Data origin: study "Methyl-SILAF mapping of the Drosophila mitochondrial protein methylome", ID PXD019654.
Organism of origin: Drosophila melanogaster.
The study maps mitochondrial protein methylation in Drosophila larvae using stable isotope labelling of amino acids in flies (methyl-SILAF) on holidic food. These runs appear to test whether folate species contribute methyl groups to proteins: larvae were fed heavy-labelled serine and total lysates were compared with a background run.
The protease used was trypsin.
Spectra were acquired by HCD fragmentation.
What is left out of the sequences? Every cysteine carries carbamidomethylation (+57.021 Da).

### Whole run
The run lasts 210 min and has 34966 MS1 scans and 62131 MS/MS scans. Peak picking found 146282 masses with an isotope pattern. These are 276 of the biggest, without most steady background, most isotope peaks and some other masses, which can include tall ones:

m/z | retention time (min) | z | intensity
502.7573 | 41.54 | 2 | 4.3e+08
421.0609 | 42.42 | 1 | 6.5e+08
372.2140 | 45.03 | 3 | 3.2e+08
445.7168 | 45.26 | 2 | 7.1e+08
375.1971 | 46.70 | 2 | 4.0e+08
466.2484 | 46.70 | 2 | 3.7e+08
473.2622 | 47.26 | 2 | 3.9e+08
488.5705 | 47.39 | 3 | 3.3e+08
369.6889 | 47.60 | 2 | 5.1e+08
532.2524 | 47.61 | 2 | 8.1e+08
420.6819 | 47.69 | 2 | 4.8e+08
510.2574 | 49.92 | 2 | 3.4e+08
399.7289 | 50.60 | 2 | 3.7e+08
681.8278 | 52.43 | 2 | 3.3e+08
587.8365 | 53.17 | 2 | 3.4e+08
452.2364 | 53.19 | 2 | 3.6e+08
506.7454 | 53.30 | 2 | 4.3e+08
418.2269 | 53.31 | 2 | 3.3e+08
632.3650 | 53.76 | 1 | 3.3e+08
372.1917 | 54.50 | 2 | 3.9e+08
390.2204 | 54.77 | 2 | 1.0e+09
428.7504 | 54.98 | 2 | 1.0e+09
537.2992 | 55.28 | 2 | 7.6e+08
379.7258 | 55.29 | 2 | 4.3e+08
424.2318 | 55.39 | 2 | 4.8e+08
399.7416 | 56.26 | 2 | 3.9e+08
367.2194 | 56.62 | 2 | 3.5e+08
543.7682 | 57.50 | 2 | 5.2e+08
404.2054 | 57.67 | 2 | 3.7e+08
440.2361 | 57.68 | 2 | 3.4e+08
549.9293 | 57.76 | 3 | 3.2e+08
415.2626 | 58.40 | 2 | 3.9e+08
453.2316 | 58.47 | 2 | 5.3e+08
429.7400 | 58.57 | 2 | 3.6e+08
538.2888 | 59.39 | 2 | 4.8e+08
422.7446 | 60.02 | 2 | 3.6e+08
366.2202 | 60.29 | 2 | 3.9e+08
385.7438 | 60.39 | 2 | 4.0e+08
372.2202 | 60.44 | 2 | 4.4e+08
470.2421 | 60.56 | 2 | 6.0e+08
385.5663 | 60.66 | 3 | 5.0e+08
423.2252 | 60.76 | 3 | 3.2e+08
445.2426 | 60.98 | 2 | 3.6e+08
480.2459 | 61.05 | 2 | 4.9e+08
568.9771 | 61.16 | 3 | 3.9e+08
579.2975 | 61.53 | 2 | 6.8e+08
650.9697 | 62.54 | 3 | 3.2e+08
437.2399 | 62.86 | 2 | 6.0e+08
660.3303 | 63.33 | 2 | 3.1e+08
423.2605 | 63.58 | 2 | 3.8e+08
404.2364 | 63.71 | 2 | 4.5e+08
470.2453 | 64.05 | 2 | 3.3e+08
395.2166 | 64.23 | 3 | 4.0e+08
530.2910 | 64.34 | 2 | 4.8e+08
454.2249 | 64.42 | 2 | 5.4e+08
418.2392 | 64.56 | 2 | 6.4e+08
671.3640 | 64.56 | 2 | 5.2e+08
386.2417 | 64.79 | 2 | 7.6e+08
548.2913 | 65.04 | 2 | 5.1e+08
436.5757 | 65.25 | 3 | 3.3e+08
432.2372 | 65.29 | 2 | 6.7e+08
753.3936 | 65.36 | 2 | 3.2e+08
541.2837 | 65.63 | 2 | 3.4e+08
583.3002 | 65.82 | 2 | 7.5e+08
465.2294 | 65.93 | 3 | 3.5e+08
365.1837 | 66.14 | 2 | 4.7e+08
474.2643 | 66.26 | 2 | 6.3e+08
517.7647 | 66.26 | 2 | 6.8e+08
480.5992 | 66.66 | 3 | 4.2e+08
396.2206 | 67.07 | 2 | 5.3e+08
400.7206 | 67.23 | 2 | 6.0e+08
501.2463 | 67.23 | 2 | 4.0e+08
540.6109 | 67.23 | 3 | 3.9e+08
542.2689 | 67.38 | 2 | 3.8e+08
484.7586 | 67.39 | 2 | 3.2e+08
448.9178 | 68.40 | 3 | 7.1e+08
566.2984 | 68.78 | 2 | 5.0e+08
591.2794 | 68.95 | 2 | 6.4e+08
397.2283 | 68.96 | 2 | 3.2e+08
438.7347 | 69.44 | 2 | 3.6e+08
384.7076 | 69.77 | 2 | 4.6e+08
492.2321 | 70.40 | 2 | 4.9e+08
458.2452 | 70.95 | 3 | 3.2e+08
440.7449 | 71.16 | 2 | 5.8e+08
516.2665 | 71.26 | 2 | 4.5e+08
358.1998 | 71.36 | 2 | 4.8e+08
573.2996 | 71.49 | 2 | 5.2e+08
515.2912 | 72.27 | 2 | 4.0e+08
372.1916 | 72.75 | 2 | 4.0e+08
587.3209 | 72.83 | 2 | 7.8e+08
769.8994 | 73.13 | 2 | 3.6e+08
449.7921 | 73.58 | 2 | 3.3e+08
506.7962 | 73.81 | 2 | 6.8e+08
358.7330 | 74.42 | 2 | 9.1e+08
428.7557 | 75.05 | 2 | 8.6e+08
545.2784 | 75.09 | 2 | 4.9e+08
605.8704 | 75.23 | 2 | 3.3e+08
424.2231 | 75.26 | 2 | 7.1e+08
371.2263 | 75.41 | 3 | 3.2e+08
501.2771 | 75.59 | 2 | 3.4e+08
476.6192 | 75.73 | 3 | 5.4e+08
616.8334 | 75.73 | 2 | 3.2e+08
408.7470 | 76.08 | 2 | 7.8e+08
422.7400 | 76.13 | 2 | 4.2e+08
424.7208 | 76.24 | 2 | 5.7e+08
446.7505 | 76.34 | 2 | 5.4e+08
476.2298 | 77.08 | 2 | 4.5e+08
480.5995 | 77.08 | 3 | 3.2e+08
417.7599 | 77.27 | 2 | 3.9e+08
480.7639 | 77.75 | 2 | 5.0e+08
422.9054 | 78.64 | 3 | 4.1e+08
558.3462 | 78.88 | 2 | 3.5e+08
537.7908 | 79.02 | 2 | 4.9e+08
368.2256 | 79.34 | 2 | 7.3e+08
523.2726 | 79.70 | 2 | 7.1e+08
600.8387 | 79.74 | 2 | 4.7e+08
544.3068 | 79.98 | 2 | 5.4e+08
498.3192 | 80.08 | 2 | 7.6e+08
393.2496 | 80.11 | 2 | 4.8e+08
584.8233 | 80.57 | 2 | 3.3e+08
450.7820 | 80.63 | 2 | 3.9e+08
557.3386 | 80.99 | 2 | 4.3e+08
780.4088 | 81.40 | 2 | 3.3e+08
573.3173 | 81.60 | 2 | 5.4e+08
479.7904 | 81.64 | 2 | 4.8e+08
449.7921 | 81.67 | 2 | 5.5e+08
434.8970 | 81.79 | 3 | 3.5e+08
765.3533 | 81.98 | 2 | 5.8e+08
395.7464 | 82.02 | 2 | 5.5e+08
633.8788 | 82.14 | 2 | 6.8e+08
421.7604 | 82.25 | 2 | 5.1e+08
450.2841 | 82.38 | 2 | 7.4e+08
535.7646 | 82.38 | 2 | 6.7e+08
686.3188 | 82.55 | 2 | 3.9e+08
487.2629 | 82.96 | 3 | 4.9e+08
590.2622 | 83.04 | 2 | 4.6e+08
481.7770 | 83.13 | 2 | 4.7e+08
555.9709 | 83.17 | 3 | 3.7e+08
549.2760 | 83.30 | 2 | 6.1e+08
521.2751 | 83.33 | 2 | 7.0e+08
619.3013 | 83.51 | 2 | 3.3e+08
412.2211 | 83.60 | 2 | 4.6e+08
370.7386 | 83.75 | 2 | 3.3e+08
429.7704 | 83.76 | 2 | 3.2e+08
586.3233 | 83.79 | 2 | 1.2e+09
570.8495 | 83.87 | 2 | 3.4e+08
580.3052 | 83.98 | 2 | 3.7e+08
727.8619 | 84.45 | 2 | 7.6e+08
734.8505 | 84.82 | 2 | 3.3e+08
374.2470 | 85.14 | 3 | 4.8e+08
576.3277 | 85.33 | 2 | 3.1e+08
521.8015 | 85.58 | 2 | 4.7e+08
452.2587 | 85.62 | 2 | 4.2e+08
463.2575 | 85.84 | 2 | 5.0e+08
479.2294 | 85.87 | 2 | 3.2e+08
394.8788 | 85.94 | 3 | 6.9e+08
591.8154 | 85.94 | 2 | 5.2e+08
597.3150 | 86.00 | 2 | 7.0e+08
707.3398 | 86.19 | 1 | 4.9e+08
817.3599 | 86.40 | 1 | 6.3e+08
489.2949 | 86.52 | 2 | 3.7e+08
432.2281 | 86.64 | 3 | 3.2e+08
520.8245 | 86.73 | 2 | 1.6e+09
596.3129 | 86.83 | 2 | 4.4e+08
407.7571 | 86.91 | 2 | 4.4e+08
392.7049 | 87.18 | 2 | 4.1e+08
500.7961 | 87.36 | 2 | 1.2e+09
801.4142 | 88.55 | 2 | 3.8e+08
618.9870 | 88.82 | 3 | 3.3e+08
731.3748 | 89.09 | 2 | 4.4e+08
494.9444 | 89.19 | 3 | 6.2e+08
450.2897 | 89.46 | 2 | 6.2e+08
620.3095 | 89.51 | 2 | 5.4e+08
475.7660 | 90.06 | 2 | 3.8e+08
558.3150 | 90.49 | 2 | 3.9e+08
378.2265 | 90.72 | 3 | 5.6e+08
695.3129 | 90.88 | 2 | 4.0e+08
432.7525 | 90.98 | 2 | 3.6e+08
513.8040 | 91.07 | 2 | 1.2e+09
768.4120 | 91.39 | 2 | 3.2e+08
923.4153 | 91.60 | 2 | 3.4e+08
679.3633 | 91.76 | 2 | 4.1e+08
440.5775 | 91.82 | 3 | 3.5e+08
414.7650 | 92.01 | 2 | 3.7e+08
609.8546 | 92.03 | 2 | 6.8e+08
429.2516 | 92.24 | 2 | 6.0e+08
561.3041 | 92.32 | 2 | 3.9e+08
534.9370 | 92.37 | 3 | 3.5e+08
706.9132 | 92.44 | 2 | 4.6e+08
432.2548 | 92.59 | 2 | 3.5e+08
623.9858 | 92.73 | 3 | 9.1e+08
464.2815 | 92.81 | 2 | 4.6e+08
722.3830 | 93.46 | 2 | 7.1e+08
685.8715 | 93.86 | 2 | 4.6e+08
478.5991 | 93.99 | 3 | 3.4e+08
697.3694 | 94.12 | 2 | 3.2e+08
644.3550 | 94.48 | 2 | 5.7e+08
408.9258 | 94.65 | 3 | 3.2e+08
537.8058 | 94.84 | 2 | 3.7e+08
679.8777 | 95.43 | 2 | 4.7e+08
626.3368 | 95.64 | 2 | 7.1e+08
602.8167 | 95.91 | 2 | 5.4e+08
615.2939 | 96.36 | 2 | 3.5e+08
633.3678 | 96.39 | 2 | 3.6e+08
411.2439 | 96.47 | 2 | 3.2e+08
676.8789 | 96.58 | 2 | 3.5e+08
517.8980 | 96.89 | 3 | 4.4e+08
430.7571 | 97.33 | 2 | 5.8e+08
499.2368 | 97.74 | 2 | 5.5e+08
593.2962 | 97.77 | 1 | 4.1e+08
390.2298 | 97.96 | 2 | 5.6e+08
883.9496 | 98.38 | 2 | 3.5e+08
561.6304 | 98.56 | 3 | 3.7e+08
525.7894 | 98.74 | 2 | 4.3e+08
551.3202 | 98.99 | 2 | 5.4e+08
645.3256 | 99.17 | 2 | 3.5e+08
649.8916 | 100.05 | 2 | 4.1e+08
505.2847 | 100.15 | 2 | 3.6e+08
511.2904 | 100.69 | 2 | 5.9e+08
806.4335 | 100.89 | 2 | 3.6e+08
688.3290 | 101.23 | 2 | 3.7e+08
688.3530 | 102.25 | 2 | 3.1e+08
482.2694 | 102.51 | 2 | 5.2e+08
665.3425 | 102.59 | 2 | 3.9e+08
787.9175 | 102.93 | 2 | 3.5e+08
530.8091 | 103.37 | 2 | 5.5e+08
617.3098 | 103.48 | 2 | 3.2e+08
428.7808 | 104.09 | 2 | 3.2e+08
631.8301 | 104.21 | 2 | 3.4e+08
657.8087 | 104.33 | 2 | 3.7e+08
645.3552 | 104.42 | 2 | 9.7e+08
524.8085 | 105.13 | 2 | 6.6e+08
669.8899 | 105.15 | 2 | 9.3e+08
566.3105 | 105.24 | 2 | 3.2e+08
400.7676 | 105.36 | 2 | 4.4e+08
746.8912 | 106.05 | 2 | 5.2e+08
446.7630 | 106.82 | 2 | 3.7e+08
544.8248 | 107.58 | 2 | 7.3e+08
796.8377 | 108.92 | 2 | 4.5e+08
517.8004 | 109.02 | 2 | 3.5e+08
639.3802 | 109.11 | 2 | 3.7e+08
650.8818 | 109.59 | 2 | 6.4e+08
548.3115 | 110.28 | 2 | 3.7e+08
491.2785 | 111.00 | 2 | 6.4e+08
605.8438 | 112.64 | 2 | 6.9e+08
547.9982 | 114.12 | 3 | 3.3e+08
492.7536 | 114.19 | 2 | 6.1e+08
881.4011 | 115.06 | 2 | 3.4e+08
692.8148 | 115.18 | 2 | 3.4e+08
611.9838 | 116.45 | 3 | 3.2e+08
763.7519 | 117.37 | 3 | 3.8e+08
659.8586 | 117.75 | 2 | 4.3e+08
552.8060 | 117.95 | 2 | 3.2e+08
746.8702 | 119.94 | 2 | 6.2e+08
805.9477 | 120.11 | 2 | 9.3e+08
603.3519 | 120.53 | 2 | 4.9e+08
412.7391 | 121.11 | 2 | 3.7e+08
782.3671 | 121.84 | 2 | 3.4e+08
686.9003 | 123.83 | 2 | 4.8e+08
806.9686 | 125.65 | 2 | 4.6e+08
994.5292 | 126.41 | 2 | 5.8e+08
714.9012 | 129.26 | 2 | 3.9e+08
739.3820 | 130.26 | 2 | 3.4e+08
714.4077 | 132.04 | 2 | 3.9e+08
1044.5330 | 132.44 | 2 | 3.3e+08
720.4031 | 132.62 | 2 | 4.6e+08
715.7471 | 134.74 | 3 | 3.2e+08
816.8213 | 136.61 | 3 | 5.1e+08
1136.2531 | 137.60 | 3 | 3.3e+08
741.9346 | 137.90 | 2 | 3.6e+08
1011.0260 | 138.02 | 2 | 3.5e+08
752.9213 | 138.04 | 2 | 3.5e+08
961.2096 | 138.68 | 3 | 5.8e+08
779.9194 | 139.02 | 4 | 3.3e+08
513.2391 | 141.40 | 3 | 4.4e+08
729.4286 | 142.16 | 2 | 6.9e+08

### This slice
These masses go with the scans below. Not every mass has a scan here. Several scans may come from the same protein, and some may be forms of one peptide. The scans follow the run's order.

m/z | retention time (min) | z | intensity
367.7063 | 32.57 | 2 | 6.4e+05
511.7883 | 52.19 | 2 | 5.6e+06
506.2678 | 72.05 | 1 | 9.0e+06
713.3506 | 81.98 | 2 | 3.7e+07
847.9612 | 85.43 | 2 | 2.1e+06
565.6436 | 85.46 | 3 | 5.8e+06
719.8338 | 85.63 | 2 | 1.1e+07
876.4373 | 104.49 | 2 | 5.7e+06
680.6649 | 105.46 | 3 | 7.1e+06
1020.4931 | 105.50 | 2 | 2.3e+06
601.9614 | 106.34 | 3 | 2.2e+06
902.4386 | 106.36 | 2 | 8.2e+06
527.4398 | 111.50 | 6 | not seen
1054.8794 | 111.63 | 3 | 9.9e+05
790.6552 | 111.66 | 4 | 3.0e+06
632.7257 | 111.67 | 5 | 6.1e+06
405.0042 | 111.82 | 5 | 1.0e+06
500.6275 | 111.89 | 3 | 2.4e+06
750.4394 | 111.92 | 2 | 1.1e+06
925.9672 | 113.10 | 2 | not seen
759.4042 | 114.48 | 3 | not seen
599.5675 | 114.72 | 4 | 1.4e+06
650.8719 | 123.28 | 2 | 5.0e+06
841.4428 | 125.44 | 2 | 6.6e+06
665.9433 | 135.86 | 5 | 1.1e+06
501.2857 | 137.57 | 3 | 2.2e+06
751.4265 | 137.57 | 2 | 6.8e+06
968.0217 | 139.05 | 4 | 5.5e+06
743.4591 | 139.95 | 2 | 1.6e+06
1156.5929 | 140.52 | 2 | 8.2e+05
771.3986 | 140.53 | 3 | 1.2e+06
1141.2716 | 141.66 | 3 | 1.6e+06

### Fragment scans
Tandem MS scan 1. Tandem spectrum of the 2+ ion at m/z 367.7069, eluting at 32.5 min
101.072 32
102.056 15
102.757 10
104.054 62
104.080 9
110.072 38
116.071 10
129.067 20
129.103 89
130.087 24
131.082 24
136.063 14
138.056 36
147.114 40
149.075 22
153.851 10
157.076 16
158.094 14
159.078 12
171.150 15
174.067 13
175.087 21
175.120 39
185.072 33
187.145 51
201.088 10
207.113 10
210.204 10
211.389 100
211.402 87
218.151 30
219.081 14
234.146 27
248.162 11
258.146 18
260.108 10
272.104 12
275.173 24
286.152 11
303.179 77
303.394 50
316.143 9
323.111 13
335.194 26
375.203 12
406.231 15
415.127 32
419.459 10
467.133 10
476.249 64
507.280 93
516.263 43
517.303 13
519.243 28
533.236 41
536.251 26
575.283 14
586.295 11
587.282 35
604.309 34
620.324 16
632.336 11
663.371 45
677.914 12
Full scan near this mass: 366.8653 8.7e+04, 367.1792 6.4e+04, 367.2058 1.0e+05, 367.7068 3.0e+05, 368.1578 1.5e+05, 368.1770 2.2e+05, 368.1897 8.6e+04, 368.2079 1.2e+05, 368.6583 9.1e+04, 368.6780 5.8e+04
Top hit: AGVTATSK
Probability correct: 99%
Fragment ions: y1 (147.114), y2 (234.146), y3 (335.194), y4 (406.231), y5 (507.280), y7 (663.371), b2 (129.067), y1-H2O (129.103), y1-NH3 (130.087), a2 (101.072)

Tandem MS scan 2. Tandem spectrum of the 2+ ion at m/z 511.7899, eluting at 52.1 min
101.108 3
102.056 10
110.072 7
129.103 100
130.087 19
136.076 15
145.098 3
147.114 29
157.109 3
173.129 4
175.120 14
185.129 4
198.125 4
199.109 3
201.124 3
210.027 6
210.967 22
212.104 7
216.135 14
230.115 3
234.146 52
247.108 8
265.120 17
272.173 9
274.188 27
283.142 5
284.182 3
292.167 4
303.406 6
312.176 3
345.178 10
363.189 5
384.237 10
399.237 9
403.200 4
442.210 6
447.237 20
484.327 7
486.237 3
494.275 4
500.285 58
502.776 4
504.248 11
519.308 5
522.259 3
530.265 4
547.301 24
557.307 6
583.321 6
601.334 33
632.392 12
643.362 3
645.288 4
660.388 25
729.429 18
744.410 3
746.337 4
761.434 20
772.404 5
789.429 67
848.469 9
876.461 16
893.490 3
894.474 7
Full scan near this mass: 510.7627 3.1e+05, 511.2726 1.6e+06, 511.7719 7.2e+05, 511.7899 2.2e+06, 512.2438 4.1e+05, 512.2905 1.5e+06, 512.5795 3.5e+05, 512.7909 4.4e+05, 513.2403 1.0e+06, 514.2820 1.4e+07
Top hit: RVQYLESK
Probability correct: 99%
Fragment ions: y1 (147.114), y2 (234.146), y3 (363.189), b3 (384.237), b4 (547.301), b5 (660.388), b6 (789.429), b7 (876.461), y1-H2O (129.103), y1-NH3 (130.087), y2-H2O (216.135), y3-H2O (345.178), b5-NH3 (643.362), b6-NH3 (772.404), a4 (519.308), a5 (632.392), a6 (761.434), a7 (848.469), K immonium (101.108), E immonium (102.056), Y immonium (136.076)
Looks chimeric with: EYKTPEVR, charge 2, m/z 511.27; its peaks: y1 (175.120), y2 (274.188), y4 (500.285), b4 (522.259), y5 (601.334), y6 (729.429)

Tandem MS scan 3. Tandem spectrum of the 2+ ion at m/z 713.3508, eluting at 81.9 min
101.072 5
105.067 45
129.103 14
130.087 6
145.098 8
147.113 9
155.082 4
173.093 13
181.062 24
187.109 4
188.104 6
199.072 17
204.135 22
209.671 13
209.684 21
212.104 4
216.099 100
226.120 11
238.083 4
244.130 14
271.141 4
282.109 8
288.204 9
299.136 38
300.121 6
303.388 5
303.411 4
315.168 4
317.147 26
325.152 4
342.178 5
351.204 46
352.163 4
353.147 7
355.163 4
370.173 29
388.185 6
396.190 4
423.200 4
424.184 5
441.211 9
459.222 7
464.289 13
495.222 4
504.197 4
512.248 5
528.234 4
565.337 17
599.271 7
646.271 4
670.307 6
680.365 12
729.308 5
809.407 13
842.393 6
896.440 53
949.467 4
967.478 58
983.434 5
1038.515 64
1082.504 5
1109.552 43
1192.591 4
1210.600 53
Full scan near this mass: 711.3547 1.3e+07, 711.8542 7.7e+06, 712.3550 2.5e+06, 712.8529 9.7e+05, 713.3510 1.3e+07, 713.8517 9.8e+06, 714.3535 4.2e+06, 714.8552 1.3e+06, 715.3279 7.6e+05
Top hit: SQTAAASEDTIFGK
Probability correct: 99%
Fragment ions: y1 (147.113), y2 (204.135), y3 (351.204), y4 (464.289), y5 (565.337), y6 (680.365), y7 (809.407), y8 (896.440), y9 (967.478), y10 (1038.515), y11 (1109.552), y12 (1210.600), b2 (216.099), b3 (317.147), b4 (388.185), b5 (459.222), y1-H2O (129.103), y1-NH3 (130.087), y2-NH3 (187.109), y9-H2O (949.467), y12-H2O (1192.591), b2-NH3 (199.072), b3-H2O (299.136), b3-NH3 (300.121), b4-H2O (370.173), b5-H2O (441.211), b6-H2O (512.248), b8-NH3 (729.308), a2 (188.104), int(TA-CO) (145.098), int(TA-H2O) (155.082), int(TA) (173.093), int(TAA-H2O) (226.120), int(TAA) (244.130), int(TAAA) (315.168), Q immonium (101.072)

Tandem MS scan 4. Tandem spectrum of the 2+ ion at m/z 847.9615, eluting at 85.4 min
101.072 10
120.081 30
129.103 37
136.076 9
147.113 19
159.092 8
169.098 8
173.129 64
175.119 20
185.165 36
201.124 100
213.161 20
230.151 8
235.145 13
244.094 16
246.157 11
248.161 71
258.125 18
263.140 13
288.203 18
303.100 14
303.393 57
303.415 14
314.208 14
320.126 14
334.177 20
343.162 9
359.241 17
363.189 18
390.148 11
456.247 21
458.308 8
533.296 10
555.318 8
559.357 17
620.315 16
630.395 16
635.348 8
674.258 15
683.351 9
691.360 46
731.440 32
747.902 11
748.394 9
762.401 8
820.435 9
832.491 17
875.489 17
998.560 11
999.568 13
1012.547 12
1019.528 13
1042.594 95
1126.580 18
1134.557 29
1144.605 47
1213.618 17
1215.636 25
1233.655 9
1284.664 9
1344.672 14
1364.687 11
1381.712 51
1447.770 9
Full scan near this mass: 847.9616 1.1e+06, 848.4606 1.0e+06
Top hit: SLLPASNHLQTAVDTK
Probability correct: 99%
Fragment ions: y1 (147.113), y2 (248.161), y3 (363.189), y5 (533.296), y7 (762.401), y8 (875.489), y9 (1012.547), y10 (1126.580), y11 (1213.618), y12 (1284.664), y13 (1381.712), y13++ (691.360), y14++ (747.902), b2 (201.124), b3 (314.208), b8 (820.435), b12 (1233.655), b14 (1447.770), y1-H2O (129.103), y2-H2O (230.151), y13-NH3 (1364.687), b11-H2O (1144.605), a2 (173.129), int(PA) (169.098), int(PASNHL) (620.315), Q immonium (101.072)

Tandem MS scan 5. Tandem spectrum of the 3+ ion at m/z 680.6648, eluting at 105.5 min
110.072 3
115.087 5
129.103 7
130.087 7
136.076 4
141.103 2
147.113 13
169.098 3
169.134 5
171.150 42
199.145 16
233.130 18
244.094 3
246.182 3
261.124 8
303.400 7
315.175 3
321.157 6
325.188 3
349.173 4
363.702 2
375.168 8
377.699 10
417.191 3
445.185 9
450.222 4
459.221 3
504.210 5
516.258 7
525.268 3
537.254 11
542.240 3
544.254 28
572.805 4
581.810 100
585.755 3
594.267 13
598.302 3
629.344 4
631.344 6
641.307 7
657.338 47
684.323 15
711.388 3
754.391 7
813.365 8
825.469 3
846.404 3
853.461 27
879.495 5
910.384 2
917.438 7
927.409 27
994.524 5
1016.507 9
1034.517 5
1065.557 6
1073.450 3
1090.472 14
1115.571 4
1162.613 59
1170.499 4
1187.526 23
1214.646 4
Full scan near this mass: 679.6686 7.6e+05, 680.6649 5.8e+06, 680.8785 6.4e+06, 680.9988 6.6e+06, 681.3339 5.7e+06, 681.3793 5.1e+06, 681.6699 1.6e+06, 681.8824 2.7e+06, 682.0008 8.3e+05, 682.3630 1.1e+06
Top hit: SGYHVIPVPYNEFSTSDK
Probability correct: 99%
Fragment ions: y1 (147.113), y3 (349.173), y4 (450.222), y5 (537.254), y6 (684.323), y7 (813.365), y8 (927.409), y9 (1090.472), y10 (1187.526), y10++ (594.267), b4 (445.185), b5 (544.254), b6 (657.338), b7 (754.391), b7++ (377.699), b8 (853.461), b15++ (846.404), y1-H2O (129.103), y1-NH3 (130.087), y8-NH3 (910.384), y9-NH3 (1073.450), y10-NH3 (1170.499), y10-NH3++ (585.755), a4 (417.191), a5 (516.258), a6 (629.344), a8 (825.469), int(PY-CO) (233.130), int(NE) (244.094), int(PY) (261.124), int(PYN) (375.168), int(PYNE) (504.210), H immonium (110.072), Y immonium (136.076)

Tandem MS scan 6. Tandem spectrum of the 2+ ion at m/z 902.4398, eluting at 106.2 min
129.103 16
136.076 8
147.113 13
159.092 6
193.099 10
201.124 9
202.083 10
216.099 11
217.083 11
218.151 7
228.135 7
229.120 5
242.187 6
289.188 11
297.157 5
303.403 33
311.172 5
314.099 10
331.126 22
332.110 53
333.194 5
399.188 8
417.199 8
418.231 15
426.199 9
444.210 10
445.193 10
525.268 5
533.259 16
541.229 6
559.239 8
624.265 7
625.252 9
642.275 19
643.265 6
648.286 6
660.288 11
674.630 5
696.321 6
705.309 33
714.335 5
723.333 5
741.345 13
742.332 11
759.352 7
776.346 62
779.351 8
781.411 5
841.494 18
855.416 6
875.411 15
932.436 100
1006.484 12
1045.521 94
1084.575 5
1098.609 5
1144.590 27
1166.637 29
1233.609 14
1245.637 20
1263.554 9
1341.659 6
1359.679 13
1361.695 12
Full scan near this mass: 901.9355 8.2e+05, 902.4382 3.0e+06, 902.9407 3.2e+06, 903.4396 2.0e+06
Top hit: TDDLNTVLGVAGDDEAAK
Probability correct: 99%
Fragment ions: y1 (147.113), y2 (218.151), y3 (289.188), y4 (418.231), y5 (533.259), y6 (648.286), y7 (705.309), y8 (776.346), y9 (875.411), y10 (932.436), y11 (1045.521), y12 (1144.590), y13 (1245.637), y14 (1359.679), b2 (217.083), b3 (332.110), b4 (445.193), b5 (559.239), b6 (660.288), b7 (759.352), y1-H2O (129.103), y2-NH3 (201.124), y14-H2O (1341.659), b3-H2O (314.099), b5-H2O (541.229), b6-H2O (642.275), b6-NH3 (643.265), b7-H2O (741.345), b7-NH3 (742.332), b8-NH3 (855.416), a4 (417.199), int(NT) (216.099), int(LN) (228.135), int(DL) (229.120), int(DLNT) (444.210)

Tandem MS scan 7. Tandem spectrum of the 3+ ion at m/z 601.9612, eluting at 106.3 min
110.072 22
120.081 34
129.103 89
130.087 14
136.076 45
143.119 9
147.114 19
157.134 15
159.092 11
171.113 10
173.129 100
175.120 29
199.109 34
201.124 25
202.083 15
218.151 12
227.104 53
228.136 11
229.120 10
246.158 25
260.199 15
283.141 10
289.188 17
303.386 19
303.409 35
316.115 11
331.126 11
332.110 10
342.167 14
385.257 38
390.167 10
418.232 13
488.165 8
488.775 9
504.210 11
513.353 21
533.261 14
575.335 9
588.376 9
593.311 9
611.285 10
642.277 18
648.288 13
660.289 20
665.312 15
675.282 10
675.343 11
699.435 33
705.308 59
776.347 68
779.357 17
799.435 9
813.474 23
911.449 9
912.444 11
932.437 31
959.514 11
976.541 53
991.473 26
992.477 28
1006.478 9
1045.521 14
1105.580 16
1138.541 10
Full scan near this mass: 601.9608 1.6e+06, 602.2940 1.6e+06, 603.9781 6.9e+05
The same neutral mass as scan 6, at another charge and at about the same time. Recurring here: scan 6's y3, y4, y5, y6, y7, y8, y10 and y11.
Top hit: TDDLNTVLGVAGDDEAAK
Probability correct: 99%
Fragment ions: y1 (147.114), y2 (218.151), y3 (289.188), y4 (418.232), y5 (533.261), y6 (648.288), y7 (705.308), y8 (776.347), y10 (932.437), y11 (1045.521), b3 (332.110), b6 (660.289), y1-H2O (129.103), y1-NH3 (130.087), y2-NH3 (201.124), b6-H2O (642.277), b9-H2O (911.449), b9-NH3 (912.444), int(GVA) (228.136), int(DEA) (316.115)

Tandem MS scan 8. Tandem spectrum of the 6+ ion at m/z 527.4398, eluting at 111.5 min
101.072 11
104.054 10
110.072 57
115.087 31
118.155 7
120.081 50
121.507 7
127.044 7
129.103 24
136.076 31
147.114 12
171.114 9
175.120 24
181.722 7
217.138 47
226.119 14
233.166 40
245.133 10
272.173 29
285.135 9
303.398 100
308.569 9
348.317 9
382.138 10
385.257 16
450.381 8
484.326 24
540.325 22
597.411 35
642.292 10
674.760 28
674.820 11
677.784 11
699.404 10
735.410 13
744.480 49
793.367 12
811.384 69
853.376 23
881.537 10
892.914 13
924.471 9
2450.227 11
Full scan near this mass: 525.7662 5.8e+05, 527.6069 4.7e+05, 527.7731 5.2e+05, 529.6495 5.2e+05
Top hit: FIHEDDKCVAFHDVAPQAPTHFLVIPR
Probability correct: 90%
Fragment ions: y1 (175.120), y2 (272.173), y3 (385.257), y4 (484.326), y5 (597.411), y6 (744.480), y7 (881.537), y9++ (540.325), b5 (642.292), b15++ (892.914), a2 (233.166), int(VA) (171.114), int(PQ) (226.119), int(FH) (285.135), int(HED) (382.138), Q immonium (101.072), H immonium (110.072), F immonium (120.081)

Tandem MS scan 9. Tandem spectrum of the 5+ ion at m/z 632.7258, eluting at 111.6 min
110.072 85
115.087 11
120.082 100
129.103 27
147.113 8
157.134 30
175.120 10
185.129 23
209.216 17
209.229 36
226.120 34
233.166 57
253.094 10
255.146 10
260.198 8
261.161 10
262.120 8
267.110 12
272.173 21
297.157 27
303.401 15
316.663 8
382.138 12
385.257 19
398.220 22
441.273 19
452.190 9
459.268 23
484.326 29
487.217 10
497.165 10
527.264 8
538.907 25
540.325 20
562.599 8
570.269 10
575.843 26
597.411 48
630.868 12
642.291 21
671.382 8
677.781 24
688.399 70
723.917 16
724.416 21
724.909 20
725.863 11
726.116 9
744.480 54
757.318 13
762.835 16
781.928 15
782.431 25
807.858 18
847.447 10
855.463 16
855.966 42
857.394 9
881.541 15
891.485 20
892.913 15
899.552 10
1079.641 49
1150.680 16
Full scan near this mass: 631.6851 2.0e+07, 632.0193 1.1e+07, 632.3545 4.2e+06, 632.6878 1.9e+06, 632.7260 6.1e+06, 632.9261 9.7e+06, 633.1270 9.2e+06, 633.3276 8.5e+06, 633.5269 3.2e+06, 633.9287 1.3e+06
Same neutral mass as scan 8, in a different charge state and at about the same time. The peaks in common include that scan's y1, y2, y3, y4, y5, y6, y7 and y9++.
Top hit: FIHEDDKCVAFHDVAPQAPTHFLVIPR
Probability correct: 99%
Fragment ions: y1 (175.120), y2 (272.173), y3 (385.257), y4 (484.326), y5 (597.411), y6 (744.480), y7 (881.541), y7++ (441.273), y9 (1079.641), y9++ (540.325), y10 (1150.680), y10++ (575.843), y12++ (688.399), y12+++ (459.268), y13++ (723.917), b2 (261.161), b3 (398.220), b4 (527.264), b5 (642.291), b6 (757.318), b13++ (807.858), b13+++ (538.907), b14++ (857.394), b15++ (892.913), y2-NH3 (255.146), y11-H2O++ (630.868), a2 (233.166), int(PQ) (226.120), int(HD) (253.094), int(HE) (267.110), int(APQ) (297.157), int(HED) (382.138), int(HEDD) (497.165), H immonium (110.072), F immonium (120.082), y13++ isotope (724.416)

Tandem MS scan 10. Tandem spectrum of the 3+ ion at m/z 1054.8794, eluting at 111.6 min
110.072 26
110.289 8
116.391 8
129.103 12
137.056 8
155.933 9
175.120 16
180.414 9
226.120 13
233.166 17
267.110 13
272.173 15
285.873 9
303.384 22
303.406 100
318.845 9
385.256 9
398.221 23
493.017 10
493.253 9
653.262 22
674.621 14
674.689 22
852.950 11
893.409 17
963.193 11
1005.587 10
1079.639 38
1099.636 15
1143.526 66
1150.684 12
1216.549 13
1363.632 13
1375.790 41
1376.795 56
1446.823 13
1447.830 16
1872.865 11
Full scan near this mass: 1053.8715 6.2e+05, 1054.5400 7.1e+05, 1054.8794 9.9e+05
Top hit: FIHEDDKCVAFHDVAPQAPTHFLVIPR at M+3
Probability correct: 90%
Fragment ions: y1 (175.120), y2 (272.173), y3 (385.256), y9 (1079.639), y10 (1150.684), y12 (1375.790), y13 (1446.823), b3 (398.221), a2 (233.166), H immonium (110.072), y12 isotope (1376.795), y13 isotope (1447.830)

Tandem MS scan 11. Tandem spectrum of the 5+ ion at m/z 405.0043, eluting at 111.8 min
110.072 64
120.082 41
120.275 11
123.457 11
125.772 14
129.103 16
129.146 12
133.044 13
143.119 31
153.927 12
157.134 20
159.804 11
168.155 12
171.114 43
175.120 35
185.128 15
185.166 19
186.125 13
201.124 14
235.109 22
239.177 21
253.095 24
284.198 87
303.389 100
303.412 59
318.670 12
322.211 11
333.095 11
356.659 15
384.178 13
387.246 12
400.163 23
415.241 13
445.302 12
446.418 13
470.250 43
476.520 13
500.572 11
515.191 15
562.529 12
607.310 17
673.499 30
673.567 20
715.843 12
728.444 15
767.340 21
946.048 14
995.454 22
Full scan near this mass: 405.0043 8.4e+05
Top hit: VALMVIDFHDICHGTHR
Probability correct: 99%
Fragment ions: y1 (175.120), y4 (470.250), y5 (607.310), y6 (767.340), y6++ (384.178), y8 (995.454), b2 (171.114), b3 (284.198), b4 (415.241), a2 (143.119), a4 (387.246), int(DFH) (400.163), int(DFHD) (515.191), H immonium (110.072), F immonium (120.082), C(cam) immonium (133.044)

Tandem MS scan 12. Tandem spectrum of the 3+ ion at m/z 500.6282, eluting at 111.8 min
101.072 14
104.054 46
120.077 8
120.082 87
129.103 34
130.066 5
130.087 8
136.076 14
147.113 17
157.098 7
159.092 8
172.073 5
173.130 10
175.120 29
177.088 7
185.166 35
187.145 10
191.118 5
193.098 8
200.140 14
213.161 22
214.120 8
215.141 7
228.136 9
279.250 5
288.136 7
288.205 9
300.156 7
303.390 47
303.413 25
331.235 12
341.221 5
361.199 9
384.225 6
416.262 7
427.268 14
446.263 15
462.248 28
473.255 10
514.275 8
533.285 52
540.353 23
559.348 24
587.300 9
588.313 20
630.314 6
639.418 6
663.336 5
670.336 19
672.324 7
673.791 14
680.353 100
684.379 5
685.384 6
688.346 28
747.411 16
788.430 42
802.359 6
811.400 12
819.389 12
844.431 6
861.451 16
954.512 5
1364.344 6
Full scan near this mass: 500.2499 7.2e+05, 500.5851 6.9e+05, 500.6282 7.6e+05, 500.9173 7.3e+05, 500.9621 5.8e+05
Top hit: AKQVLVNGMLDALK
Probability correct: 99%
Fragment ions: y1 (147.113), y3 (331.235), y4 (446.263), y5 (559.348), y7 (747.411), y8 (861.451), b2 (200.140), b4 (427.268), b5 (540.353), b6 (639.418), y1-H2O (129.103), y1-NH3 (130.087), y8-NH3 (844.431), int(LDA) (300.156), int(QVL) (341.221), int(LVNG) (384.225), Q immonium (101.072), M immonium (104.054)
Looks chimeric with: KMNVNTMFATWR, charge 3, m/z 500.25; its peaks: y1 (175.120), y2 (361.199), y3 (462.248), b4 (473.255), y4 (533.285), b5 (587.300), y5 (680.353), b6 (688.346), y6 (811.400), b7 (819.389)

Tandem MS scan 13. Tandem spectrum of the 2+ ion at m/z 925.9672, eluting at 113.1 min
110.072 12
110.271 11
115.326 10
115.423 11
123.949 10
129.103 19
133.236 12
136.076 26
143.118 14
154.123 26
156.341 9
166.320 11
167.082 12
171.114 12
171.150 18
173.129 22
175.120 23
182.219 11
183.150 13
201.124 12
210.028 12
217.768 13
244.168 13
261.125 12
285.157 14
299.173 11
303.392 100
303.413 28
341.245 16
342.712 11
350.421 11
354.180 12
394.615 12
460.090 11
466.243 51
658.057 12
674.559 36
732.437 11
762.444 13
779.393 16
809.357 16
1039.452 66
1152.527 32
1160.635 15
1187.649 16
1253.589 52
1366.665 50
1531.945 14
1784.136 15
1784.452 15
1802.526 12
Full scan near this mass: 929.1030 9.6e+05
Top hit: TVNGLLTITENNN(deam)GFSR
Probability correct: 95%
Fragment ions: y1 (175.120), y4 (466.243), y7 (809.357), y9 (1039.452), y10 (1152.527), y11 (1253.589), y12 (1366.665), b2 (201.124), b4-H2O (354.180), a2 (173.129), int(NGL) (285.157)

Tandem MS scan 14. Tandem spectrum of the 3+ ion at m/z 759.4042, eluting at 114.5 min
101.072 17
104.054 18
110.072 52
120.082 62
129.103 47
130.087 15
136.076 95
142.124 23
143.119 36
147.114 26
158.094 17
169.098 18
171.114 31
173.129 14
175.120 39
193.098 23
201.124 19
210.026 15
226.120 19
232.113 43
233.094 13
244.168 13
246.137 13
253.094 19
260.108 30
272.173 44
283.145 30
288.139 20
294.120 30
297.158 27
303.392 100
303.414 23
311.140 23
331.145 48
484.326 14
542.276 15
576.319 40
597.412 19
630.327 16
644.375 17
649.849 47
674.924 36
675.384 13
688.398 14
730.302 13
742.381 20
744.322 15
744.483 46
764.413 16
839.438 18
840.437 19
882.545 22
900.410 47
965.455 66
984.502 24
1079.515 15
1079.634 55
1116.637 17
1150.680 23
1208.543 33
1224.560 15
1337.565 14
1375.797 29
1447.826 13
Top hit: CVAFHDVAPQAPTHFLVIPR at M+1
Probability correct: 99%
Fragment ions: y1 (175.120), y2 (272.173), y4 (484.326), y5 (597.412), y6 (744.483), y9 (1079.634), y10 (1150.680), y12 (1375.797), y12++ (688.398), b2 (260.108), b3 (331.145), b6 (730.302), b8 (900.410), y1-NH3 (158.094), a2 (232.113), int(APQ) (297.158), Q immonium (101.072), H immonium (110.072), F immonium (120.082)

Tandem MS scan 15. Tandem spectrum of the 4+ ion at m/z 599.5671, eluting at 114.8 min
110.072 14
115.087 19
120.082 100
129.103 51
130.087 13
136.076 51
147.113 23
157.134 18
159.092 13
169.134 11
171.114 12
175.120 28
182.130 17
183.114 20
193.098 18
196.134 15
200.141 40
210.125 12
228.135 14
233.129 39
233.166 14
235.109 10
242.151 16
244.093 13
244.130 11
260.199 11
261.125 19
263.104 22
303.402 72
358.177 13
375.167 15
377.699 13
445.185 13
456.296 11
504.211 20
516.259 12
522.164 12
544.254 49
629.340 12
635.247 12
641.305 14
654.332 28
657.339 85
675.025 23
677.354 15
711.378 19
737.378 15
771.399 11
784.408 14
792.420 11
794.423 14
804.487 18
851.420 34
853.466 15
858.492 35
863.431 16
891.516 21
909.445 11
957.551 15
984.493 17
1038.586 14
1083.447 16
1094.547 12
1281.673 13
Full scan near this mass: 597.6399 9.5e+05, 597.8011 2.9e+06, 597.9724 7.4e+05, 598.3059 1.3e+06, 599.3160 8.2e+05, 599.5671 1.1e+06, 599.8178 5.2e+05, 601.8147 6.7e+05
Top hit: SGYHVIPVPYNEFSTSDKLLK at M+1
Probability correct: 99%
Fragment ions: y1 (147.113), y2 (260.199), y7 (804.487), y8 (891.516), y9 (1038.586), y11 (1281.673), y13++ (771.399), b4 (445.185), b5 (544.254), b6 (657.339), b7++ (377.699), b8 (853.466), y1-H2O (129.103), y1-NH3 (130.087), a5 (516.259), a6 (629.340), int(PYN) (375.167), int(PYNE) (504.211), H immonium (110.072), F immonium (120.082), Y immonium (136.076)

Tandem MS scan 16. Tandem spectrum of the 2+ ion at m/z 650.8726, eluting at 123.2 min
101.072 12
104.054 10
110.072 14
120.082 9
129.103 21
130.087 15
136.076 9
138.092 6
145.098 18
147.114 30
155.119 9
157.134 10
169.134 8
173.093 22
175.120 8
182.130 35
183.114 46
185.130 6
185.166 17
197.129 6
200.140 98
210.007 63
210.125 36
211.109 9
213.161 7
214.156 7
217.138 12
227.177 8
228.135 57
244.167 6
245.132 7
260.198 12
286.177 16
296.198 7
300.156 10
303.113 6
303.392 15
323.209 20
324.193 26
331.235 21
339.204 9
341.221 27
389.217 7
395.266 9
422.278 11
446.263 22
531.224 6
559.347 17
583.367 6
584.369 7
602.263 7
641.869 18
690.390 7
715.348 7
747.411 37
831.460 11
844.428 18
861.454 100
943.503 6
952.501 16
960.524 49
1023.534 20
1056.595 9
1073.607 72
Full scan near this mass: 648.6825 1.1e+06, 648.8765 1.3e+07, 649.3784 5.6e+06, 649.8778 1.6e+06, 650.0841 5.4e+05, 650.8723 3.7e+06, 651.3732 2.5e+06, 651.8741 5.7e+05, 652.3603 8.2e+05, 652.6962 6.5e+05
Compared with scan 12, the neutral mass is about 199.13 Da lighter. The peaks in common include scan 12's y1, y3, y4, y5, y7 and y8. Shifted by that mass: that scan's b4 to 228.135 (b2 here), b5 to 341.221 (b3 here).
Top hit: QVLVNGMLDALK
Probability correct: 99%
Fragment ions: y1 (147.114), y2 (260.198), y3 (331.235), y4 (446.263), y5 (559.347), y6 (690.390), y7 (747.411), y8 (861.454), y9 (960.524), y10 (1073.607), b2 (228.135), b3 (341.221), y1-H2O (129.103), y1-NH3 (130.087), y8-NH3 (844.428), y9-NH3 (943.503), b2-H2O (210.125), b2-NH3 (211.109), b3-H2O (323.209), b3-NH3 (324.193), b4-H2O (422.278), b9-H2O (952.501), b10-H2O (1023.534), a1 (101.072), a2 (200.140), precursor-H2O++ (641.869), int(AL-CO) (157.134), int(AL) (185.130), int(VL-CO) (185.166), int(VL) (213.161), int(ML-CO) (217.138), int(ML) (245.132), int(LDA) (300.156), int(NGM) (303.113), M immonium (104.054)

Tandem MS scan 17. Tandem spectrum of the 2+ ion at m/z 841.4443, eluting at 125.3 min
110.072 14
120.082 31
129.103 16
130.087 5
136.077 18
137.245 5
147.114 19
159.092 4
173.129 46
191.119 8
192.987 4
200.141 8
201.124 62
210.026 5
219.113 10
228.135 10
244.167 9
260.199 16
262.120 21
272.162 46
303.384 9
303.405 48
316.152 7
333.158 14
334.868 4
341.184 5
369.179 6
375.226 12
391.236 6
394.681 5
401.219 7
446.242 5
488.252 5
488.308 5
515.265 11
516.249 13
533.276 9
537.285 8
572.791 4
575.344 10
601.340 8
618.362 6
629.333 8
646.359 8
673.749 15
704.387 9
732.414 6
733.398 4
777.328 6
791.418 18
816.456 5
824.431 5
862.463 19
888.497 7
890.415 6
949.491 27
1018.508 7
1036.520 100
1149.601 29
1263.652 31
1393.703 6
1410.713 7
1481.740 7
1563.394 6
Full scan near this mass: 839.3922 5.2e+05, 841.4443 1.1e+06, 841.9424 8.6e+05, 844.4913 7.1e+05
Top hit: SLAFNISSASESLDLK
Probability correct: 99%
Fragment ions: y1 (147.114), y2 (260.199), y3 (375.226), y4 (488.308), y5 (575.344), y6 (704.387), y7 (791.418), y8 (862.463), y9 (949.491), y10 (1036.520), y11 (1149.601), y12 (1263.652), y13 (1410.713), y14 (1481.740), b2 (201.124), b3 (272.162), b5 (533.276), b6 (646.359), b7 (733.398), y1-H2O (129.103), y1-NH3 (130.087), y10-H2O (1018.508), y13-NH3 (1393.703), b4-H2O (401.219), b5-H2O (515.265), b5-NH3 (516.249), b6-NH3 (629.333), a2 (173.129), a3 (244.167), a6 (618.362), int(AF-CO) (191.119), int(NI-CO) (200.141), int(AF) (219.113), int(NI) (228.135), int(FN) (262.120), int(SLD) (316.152), int(AFN) (333.158), int(LAFN) (446.242), F immonium (120.082)

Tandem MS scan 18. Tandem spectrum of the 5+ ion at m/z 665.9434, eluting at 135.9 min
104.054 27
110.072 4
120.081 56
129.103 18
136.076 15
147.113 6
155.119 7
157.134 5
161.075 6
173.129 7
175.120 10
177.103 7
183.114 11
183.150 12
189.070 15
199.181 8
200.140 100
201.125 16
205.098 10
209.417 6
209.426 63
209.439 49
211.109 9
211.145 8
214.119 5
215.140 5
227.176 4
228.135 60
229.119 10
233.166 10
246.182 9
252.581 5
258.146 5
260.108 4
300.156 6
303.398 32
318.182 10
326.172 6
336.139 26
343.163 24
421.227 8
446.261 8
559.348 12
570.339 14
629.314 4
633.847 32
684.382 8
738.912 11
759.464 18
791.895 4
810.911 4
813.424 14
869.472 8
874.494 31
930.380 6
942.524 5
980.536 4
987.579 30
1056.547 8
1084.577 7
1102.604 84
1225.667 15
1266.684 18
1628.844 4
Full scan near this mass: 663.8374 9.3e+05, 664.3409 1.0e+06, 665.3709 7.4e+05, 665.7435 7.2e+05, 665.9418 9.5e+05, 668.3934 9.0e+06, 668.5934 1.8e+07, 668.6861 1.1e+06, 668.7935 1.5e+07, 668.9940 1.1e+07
Top hit: MGFLIDALCHFDANKNPLPLDKENPNAIR at M+2
Probability correct: 80%
Fragment ions: y1 (175.120), y5 (570.339), y6 (684.382), y7 (813.424), y9 (1056.547), y11 (1266.684), y11++ (633.847), y13++ (738.912), b2 (189.070), b3 (336.139), a2 (161.075), int(IDA) (300.156), int(GFL) (318.182), int(PLD) (326.172), M immonium (104.054), H immonium (110.072), F immonium (120.081)

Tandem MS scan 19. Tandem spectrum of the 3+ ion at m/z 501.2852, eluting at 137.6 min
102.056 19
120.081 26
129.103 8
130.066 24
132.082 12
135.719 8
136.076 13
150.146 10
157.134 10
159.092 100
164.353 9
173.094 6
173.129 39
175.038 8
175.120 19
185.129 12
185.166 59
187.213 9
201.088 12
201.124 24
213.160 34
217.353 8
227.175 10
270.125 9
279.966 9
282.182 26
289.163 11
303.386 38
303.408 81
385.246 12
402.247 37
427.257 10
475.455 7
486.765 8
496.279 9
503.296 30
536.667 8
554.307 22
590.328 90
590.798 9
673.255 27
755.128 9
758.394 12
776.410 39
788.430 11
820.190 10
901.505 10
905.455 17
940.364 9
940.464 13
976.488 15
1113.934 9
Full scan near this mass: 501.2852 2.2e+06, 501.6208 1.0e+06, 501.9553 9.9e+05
Top hit: IVSILAEWSTLNR
Probability correct: 99%
Fragment ions: y1 (175.120), y2 (289.163), y3 (402.247), y4 (503.296), y5 (590.328), y6 (776.410), y7 (905.455), y8 (976.488), b2 (213.160), y6-H2O (758.394), b3-H2O (282.182), a2 (185.166), int(LA-CO) (157.134), int(AE-CO) (173.094), int(SI-CO) (173.129), int(LA) (185.129), int(AE) (201.088), int(SI) (201.124), int(IL) (227.175), int(SILA) (385.246), int(ILAE) (427.257), E immonium (102.056), W immonium (159.092)

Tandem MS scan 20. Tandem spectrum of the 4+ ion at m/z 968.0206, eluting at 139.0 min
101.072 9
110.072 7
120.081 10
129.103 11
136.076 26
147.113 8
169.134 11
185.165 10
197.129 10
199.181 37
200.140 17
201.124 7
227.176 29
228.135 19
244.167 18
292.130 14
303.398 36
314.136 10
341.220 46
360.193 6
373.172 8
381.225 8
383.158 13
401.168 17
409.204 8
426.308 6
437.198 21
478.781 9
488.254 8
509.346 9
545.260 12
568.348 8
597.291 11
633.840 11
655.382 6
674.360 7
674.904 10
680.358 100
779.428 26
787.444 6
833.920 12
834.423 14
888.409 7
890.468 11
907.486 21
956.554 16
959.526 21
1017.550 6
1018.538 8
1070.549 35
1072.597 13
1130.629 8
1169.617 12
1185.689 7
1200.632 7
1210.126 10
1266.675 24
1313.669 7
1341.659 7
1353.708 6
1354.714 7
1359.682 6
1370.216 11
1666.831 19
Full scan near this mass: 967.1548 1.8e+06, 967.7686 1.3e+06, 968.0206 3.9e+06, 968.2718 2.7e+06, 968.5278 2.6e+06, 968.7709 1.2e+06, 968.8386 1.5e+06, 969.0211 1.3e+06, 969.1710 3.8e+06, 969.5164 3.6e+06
Top hit: LLNLNSYAQLIATDYKGPLLPTDSPVYQVPMAHPK at M+1
Probability correct: 99%
Fragment ions: y1 (147.113), y2 (244.167), y3 (381.225), y6 (680.358), y7 (779.428), y8 (907.486), y9 (1070.549), y10 (1169.617), y11 (1266.675), y11++ (633.840), y12 (1353.708), y15 (1666.831), y15++ (833.920), y16++ (890.468), b2 (227.176), b3 (341.220), b5 (568.348), b6 (655.382), b9 (1017.550), b10 (1130.629), y1-H2O (129.103), a2 (199.181), int(PV-CO) (169.134), int(PV) (197.129), int(LN-CO) (200.140), int(LN) (228.135), int(YQ) (292.130), int(PTD) (314.136), int(PVY) (360.193), int(PTDS) (401.168), int(PMAH) (437.198), int(PVYQ) (488.254), int(PTDSPV) (597.291), Q immonium (101.072), H immonium (110.072), Y immonium (136.076), y15++ isotope (834.423), y12 isotope (1354.714)

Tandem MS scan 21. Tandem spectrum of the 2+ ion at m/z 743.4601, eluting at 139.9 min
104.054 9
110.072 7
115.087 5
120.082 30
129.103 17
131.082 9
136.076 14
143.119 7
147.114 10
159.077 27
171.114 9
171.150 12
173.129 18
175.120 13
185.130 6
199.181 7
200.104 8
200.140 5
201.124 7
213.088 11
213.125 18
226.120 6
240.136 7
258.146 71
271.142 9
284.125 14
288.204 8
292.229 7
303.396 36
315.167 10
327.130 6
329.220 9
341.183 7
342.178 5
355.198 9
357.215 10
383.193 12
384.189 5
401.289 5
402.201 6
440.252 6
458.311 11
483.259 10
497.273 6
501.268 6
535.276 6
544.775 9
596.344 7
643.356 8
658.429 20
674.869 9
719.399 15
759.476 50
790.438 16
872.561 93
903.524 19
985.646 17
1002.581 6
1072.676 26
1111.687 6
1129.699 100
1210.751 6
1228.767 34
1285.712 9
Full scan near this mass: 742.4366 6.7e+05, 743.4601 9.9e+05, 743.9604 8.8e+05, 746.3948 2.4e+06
Top hit: SAVVGSIITSLGILR
Probability correct: 99%
Fragment ions: y1 (175.120), y2 (288.204), y3 (401.289), y4 (458.311), y6 (658.429), y7 (759.476), y8 (872.561), y9 (985.646), y10 (1072.676), y11 (1129.699), y12 (1228.767), b2 (159.077), b3 (258.146), b4 (357.215), b6 (501.268), y11-H2O (1111.687), y12-H2O (1210.751), b3-H2O (240.136), b6-H2O (483.259), b7-H2O (596.344), a2 (131.082), a4 (329.220), int(AV-CO) (143.119), int(AV) (171.114), int(SI-CO) (173.129), int(SI) (201.124)

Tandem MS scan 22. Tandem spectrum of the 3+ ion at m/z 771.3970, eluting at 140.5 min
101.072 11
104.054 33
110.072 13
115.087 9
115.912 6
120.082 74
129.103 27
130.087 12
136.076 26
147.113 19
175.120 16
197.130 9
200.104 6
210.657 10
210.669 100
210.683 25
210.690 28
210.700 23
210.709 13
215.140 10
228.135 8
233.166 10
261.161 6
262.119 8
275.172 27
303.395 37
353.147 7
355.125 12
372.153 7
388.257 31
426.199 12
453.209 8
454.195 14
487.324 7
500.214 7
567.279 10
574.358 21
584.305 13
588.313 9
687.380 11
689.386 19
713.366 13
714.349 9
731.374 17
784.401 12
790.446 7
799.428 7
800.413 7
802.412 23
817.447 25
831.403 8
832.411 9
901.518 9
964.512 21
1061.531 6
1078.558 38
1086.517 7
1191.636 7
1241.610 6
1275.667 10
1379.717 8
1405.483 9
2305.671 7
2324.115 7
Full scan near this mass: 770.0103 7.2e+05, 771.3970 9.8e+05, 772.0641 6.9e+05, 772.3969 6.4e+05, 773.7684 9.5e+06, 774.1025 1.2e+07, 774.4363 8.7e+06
Top hit: QAGDVLFAMSTLNFQDSVLGAK
Probability correct: 99%
Fragment ions: y1 (147.113), y3 (275.172), y4 (388.257), y5 (487.324), y6 (574.358), y7 (689.386), y8 (817.447), y9 (964.512), y10 (1078.558), y11 (1191.636), y13 (1379.717), b2 (200.104), b4 (372.153), b6 (584.305), b7 (731.374), b8 (802.412), y1-H2O (129.103), y1-NH3 (130.087), y8-H2O (799.428), y8-NH3 (800.413), y10-NH3 (1061.531), y12-NH3 (1275.667), b4-NH3 (355.125), b5-H2O (453.209), b5-NH3 (454.195), b6-NH3 (567.279), b7-H2O (713.366), b7-NH3 (714.349), b8-H2O (784.401), a1 (101.072), int(TL-H2O) (197.130), int(TL) (215.140), int(LN) (228.135), int(LF-CO) (233.166), int(LF) (261.161), int(NF) (262.119), M immonium (104.054), F immonium (120.082)

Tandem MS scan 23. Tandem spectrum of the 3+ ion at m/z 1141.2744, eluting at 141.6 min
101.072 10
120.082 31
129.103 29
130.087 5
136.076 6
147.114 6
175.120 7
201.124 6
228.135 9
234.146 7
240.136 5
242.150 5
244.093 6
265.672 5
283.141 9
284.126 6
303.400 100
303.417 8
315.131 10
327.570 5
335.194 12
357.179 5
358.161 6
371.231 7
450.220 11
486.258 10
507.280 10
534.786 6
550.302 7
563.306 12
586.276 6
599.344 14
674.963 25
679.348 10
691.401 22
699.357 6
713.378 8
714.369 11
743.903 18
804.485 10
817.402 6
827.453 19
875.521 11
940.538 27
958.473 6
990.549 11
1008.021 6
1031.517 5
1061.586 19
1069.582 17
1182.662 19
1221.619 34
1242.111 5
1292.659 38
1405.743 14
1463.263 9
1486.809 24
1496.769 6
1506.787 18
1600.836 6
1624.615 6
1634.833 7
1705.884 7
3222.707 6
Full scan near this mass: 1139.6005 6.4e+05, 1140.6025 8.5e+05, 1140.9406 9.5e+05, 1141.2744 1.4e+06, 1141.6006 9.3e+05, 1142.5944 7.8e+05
Top hit: no confident match

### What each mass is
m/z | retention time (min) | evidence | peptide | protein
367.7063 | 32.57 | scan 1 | AGVTATSK | GH07286p (Q9VD14)
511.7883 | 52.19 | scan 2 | RVQYLESK | GH07286p (Q9VD14)
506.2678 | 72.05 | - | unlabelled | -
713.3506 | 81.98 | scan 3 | SQTAAASEDTIFGK | HINT1
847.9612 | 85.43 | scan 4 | SLLPASNHLQTAVDTK | GH07286p (Q9VD14)
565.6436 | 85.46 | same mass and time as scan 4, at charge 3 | SLLPASNHLQTAVDTK | GH07286p (Q9VD14)
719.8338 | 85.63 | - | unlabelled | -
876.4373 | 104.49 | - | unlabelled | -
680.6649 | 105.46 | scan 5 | SGYHVIPVPYNEFSTSDK | GH07286p (Q9VD14)
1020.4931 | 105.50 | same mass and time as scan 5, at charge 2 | SGYHVIPVPYNEFSTSDK | GH07286p (Q9VD14)
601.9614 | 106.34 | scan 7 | TDDLNTVLGVAGDDEAAK | GH07286p (Q9VD14)
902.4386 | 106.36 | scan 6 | TDDLNTVLGVAGDDEAAK | GH07286p (Q9VD14)
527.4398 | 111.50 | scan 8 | FIHEDDKCVAFHDVAPQAPTHFLVIPR | HINT1
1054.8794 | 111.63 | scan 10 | FIHEDDKCVAFHDVAPQAPTHFLVIPR at M+3 | HINT1
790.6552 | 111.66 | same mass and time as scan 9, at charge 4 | FIHEDDKCVAFHDVAPQAPTHFLVIPR | HINT1
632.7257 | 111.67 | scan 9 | FIHEDDKCVAFHDVAPQAPTHFLVIPR | HINT1
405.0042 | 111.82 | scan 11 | VALMVIDFHDICHGTHR | GH07286p (Q9VD14)
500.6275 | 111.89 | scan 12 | AKQVLVNGMLDALK | GH07286p (Q9VD14)
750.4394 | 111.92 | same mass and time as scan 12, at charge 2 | AKQVLVNGMLDALK | GH07286p (Q9VD14)
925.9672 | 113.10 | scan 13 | TVNGLLTITENNN(deam)GFSR | GH07286p (Q9VD14)
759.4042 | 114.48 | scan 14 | CVAFHDVAPQAPTHFLVIPR at M+1 | HINT1
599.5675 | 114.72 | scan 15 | SGYHVIPVPYNEFSTSDKLLK at M+1 | GH07286p (Q9VD14)
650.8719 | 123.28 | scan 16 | QVLVNGMLDALK | GH07286p (Q9VD14)
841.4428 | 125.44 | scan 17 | SLAFNISSASESLDLK | GH07286p (Q9VD14)
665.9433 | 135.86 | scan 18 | MGFLIDALCHFDANKNPLPLDKENPNAIR at M+2 (uncertain) | GH07286p (Q9VD14), if the peptide is right
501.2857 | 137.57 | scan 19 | IVSILAEWSTLNR | GH07286p (Q9VD14)
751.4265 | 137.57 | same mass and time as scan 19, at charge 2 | IVSILAEWSTLNR | GH07286p (Q9VD14)
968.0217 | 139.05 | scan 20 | LLNLNSYAQLIATDYKGPLLPTDSPVYQVPMAHPK at M+1 | GH07286p (Q9VD14)
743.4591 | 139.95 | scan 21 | SAVVGSIITSLGILR | GH07286p (Q9VD14)
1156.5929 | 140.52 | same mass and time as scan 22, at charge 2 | QAGDVLFAMSTLNFQDSVLGAK | GH07286p (Q9VD14)
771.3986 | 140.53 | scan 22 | QAGDVLFAMSTLNFQDSVLGAK | GH07286p (Q9VD14)
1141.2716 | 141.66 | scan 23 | unlabelled | -

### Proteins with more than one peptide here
- Scans 1, 2, 4, 5, 6, 7, 11, 12, 13, 15, 16, 17, 19, 20, 21 and 22: 15 peptides of GH07286p (Dmel\CG13850, Q9VD14). These scans cover residues 96-112, 118-130, 178-195, 225-262, 278-292, 392-399, 402-466, 496-512 and 528-556 of its 564 residues. Scan 18 may belong here too.
- Scans 3, 8, 9, 10 and 14: 3 peptides of Histidine triad nucleotide binding protein 1, isoform A (HINT1, Q8STA5). These scans cover residues 32-45 and 55-81 of its 150 residues.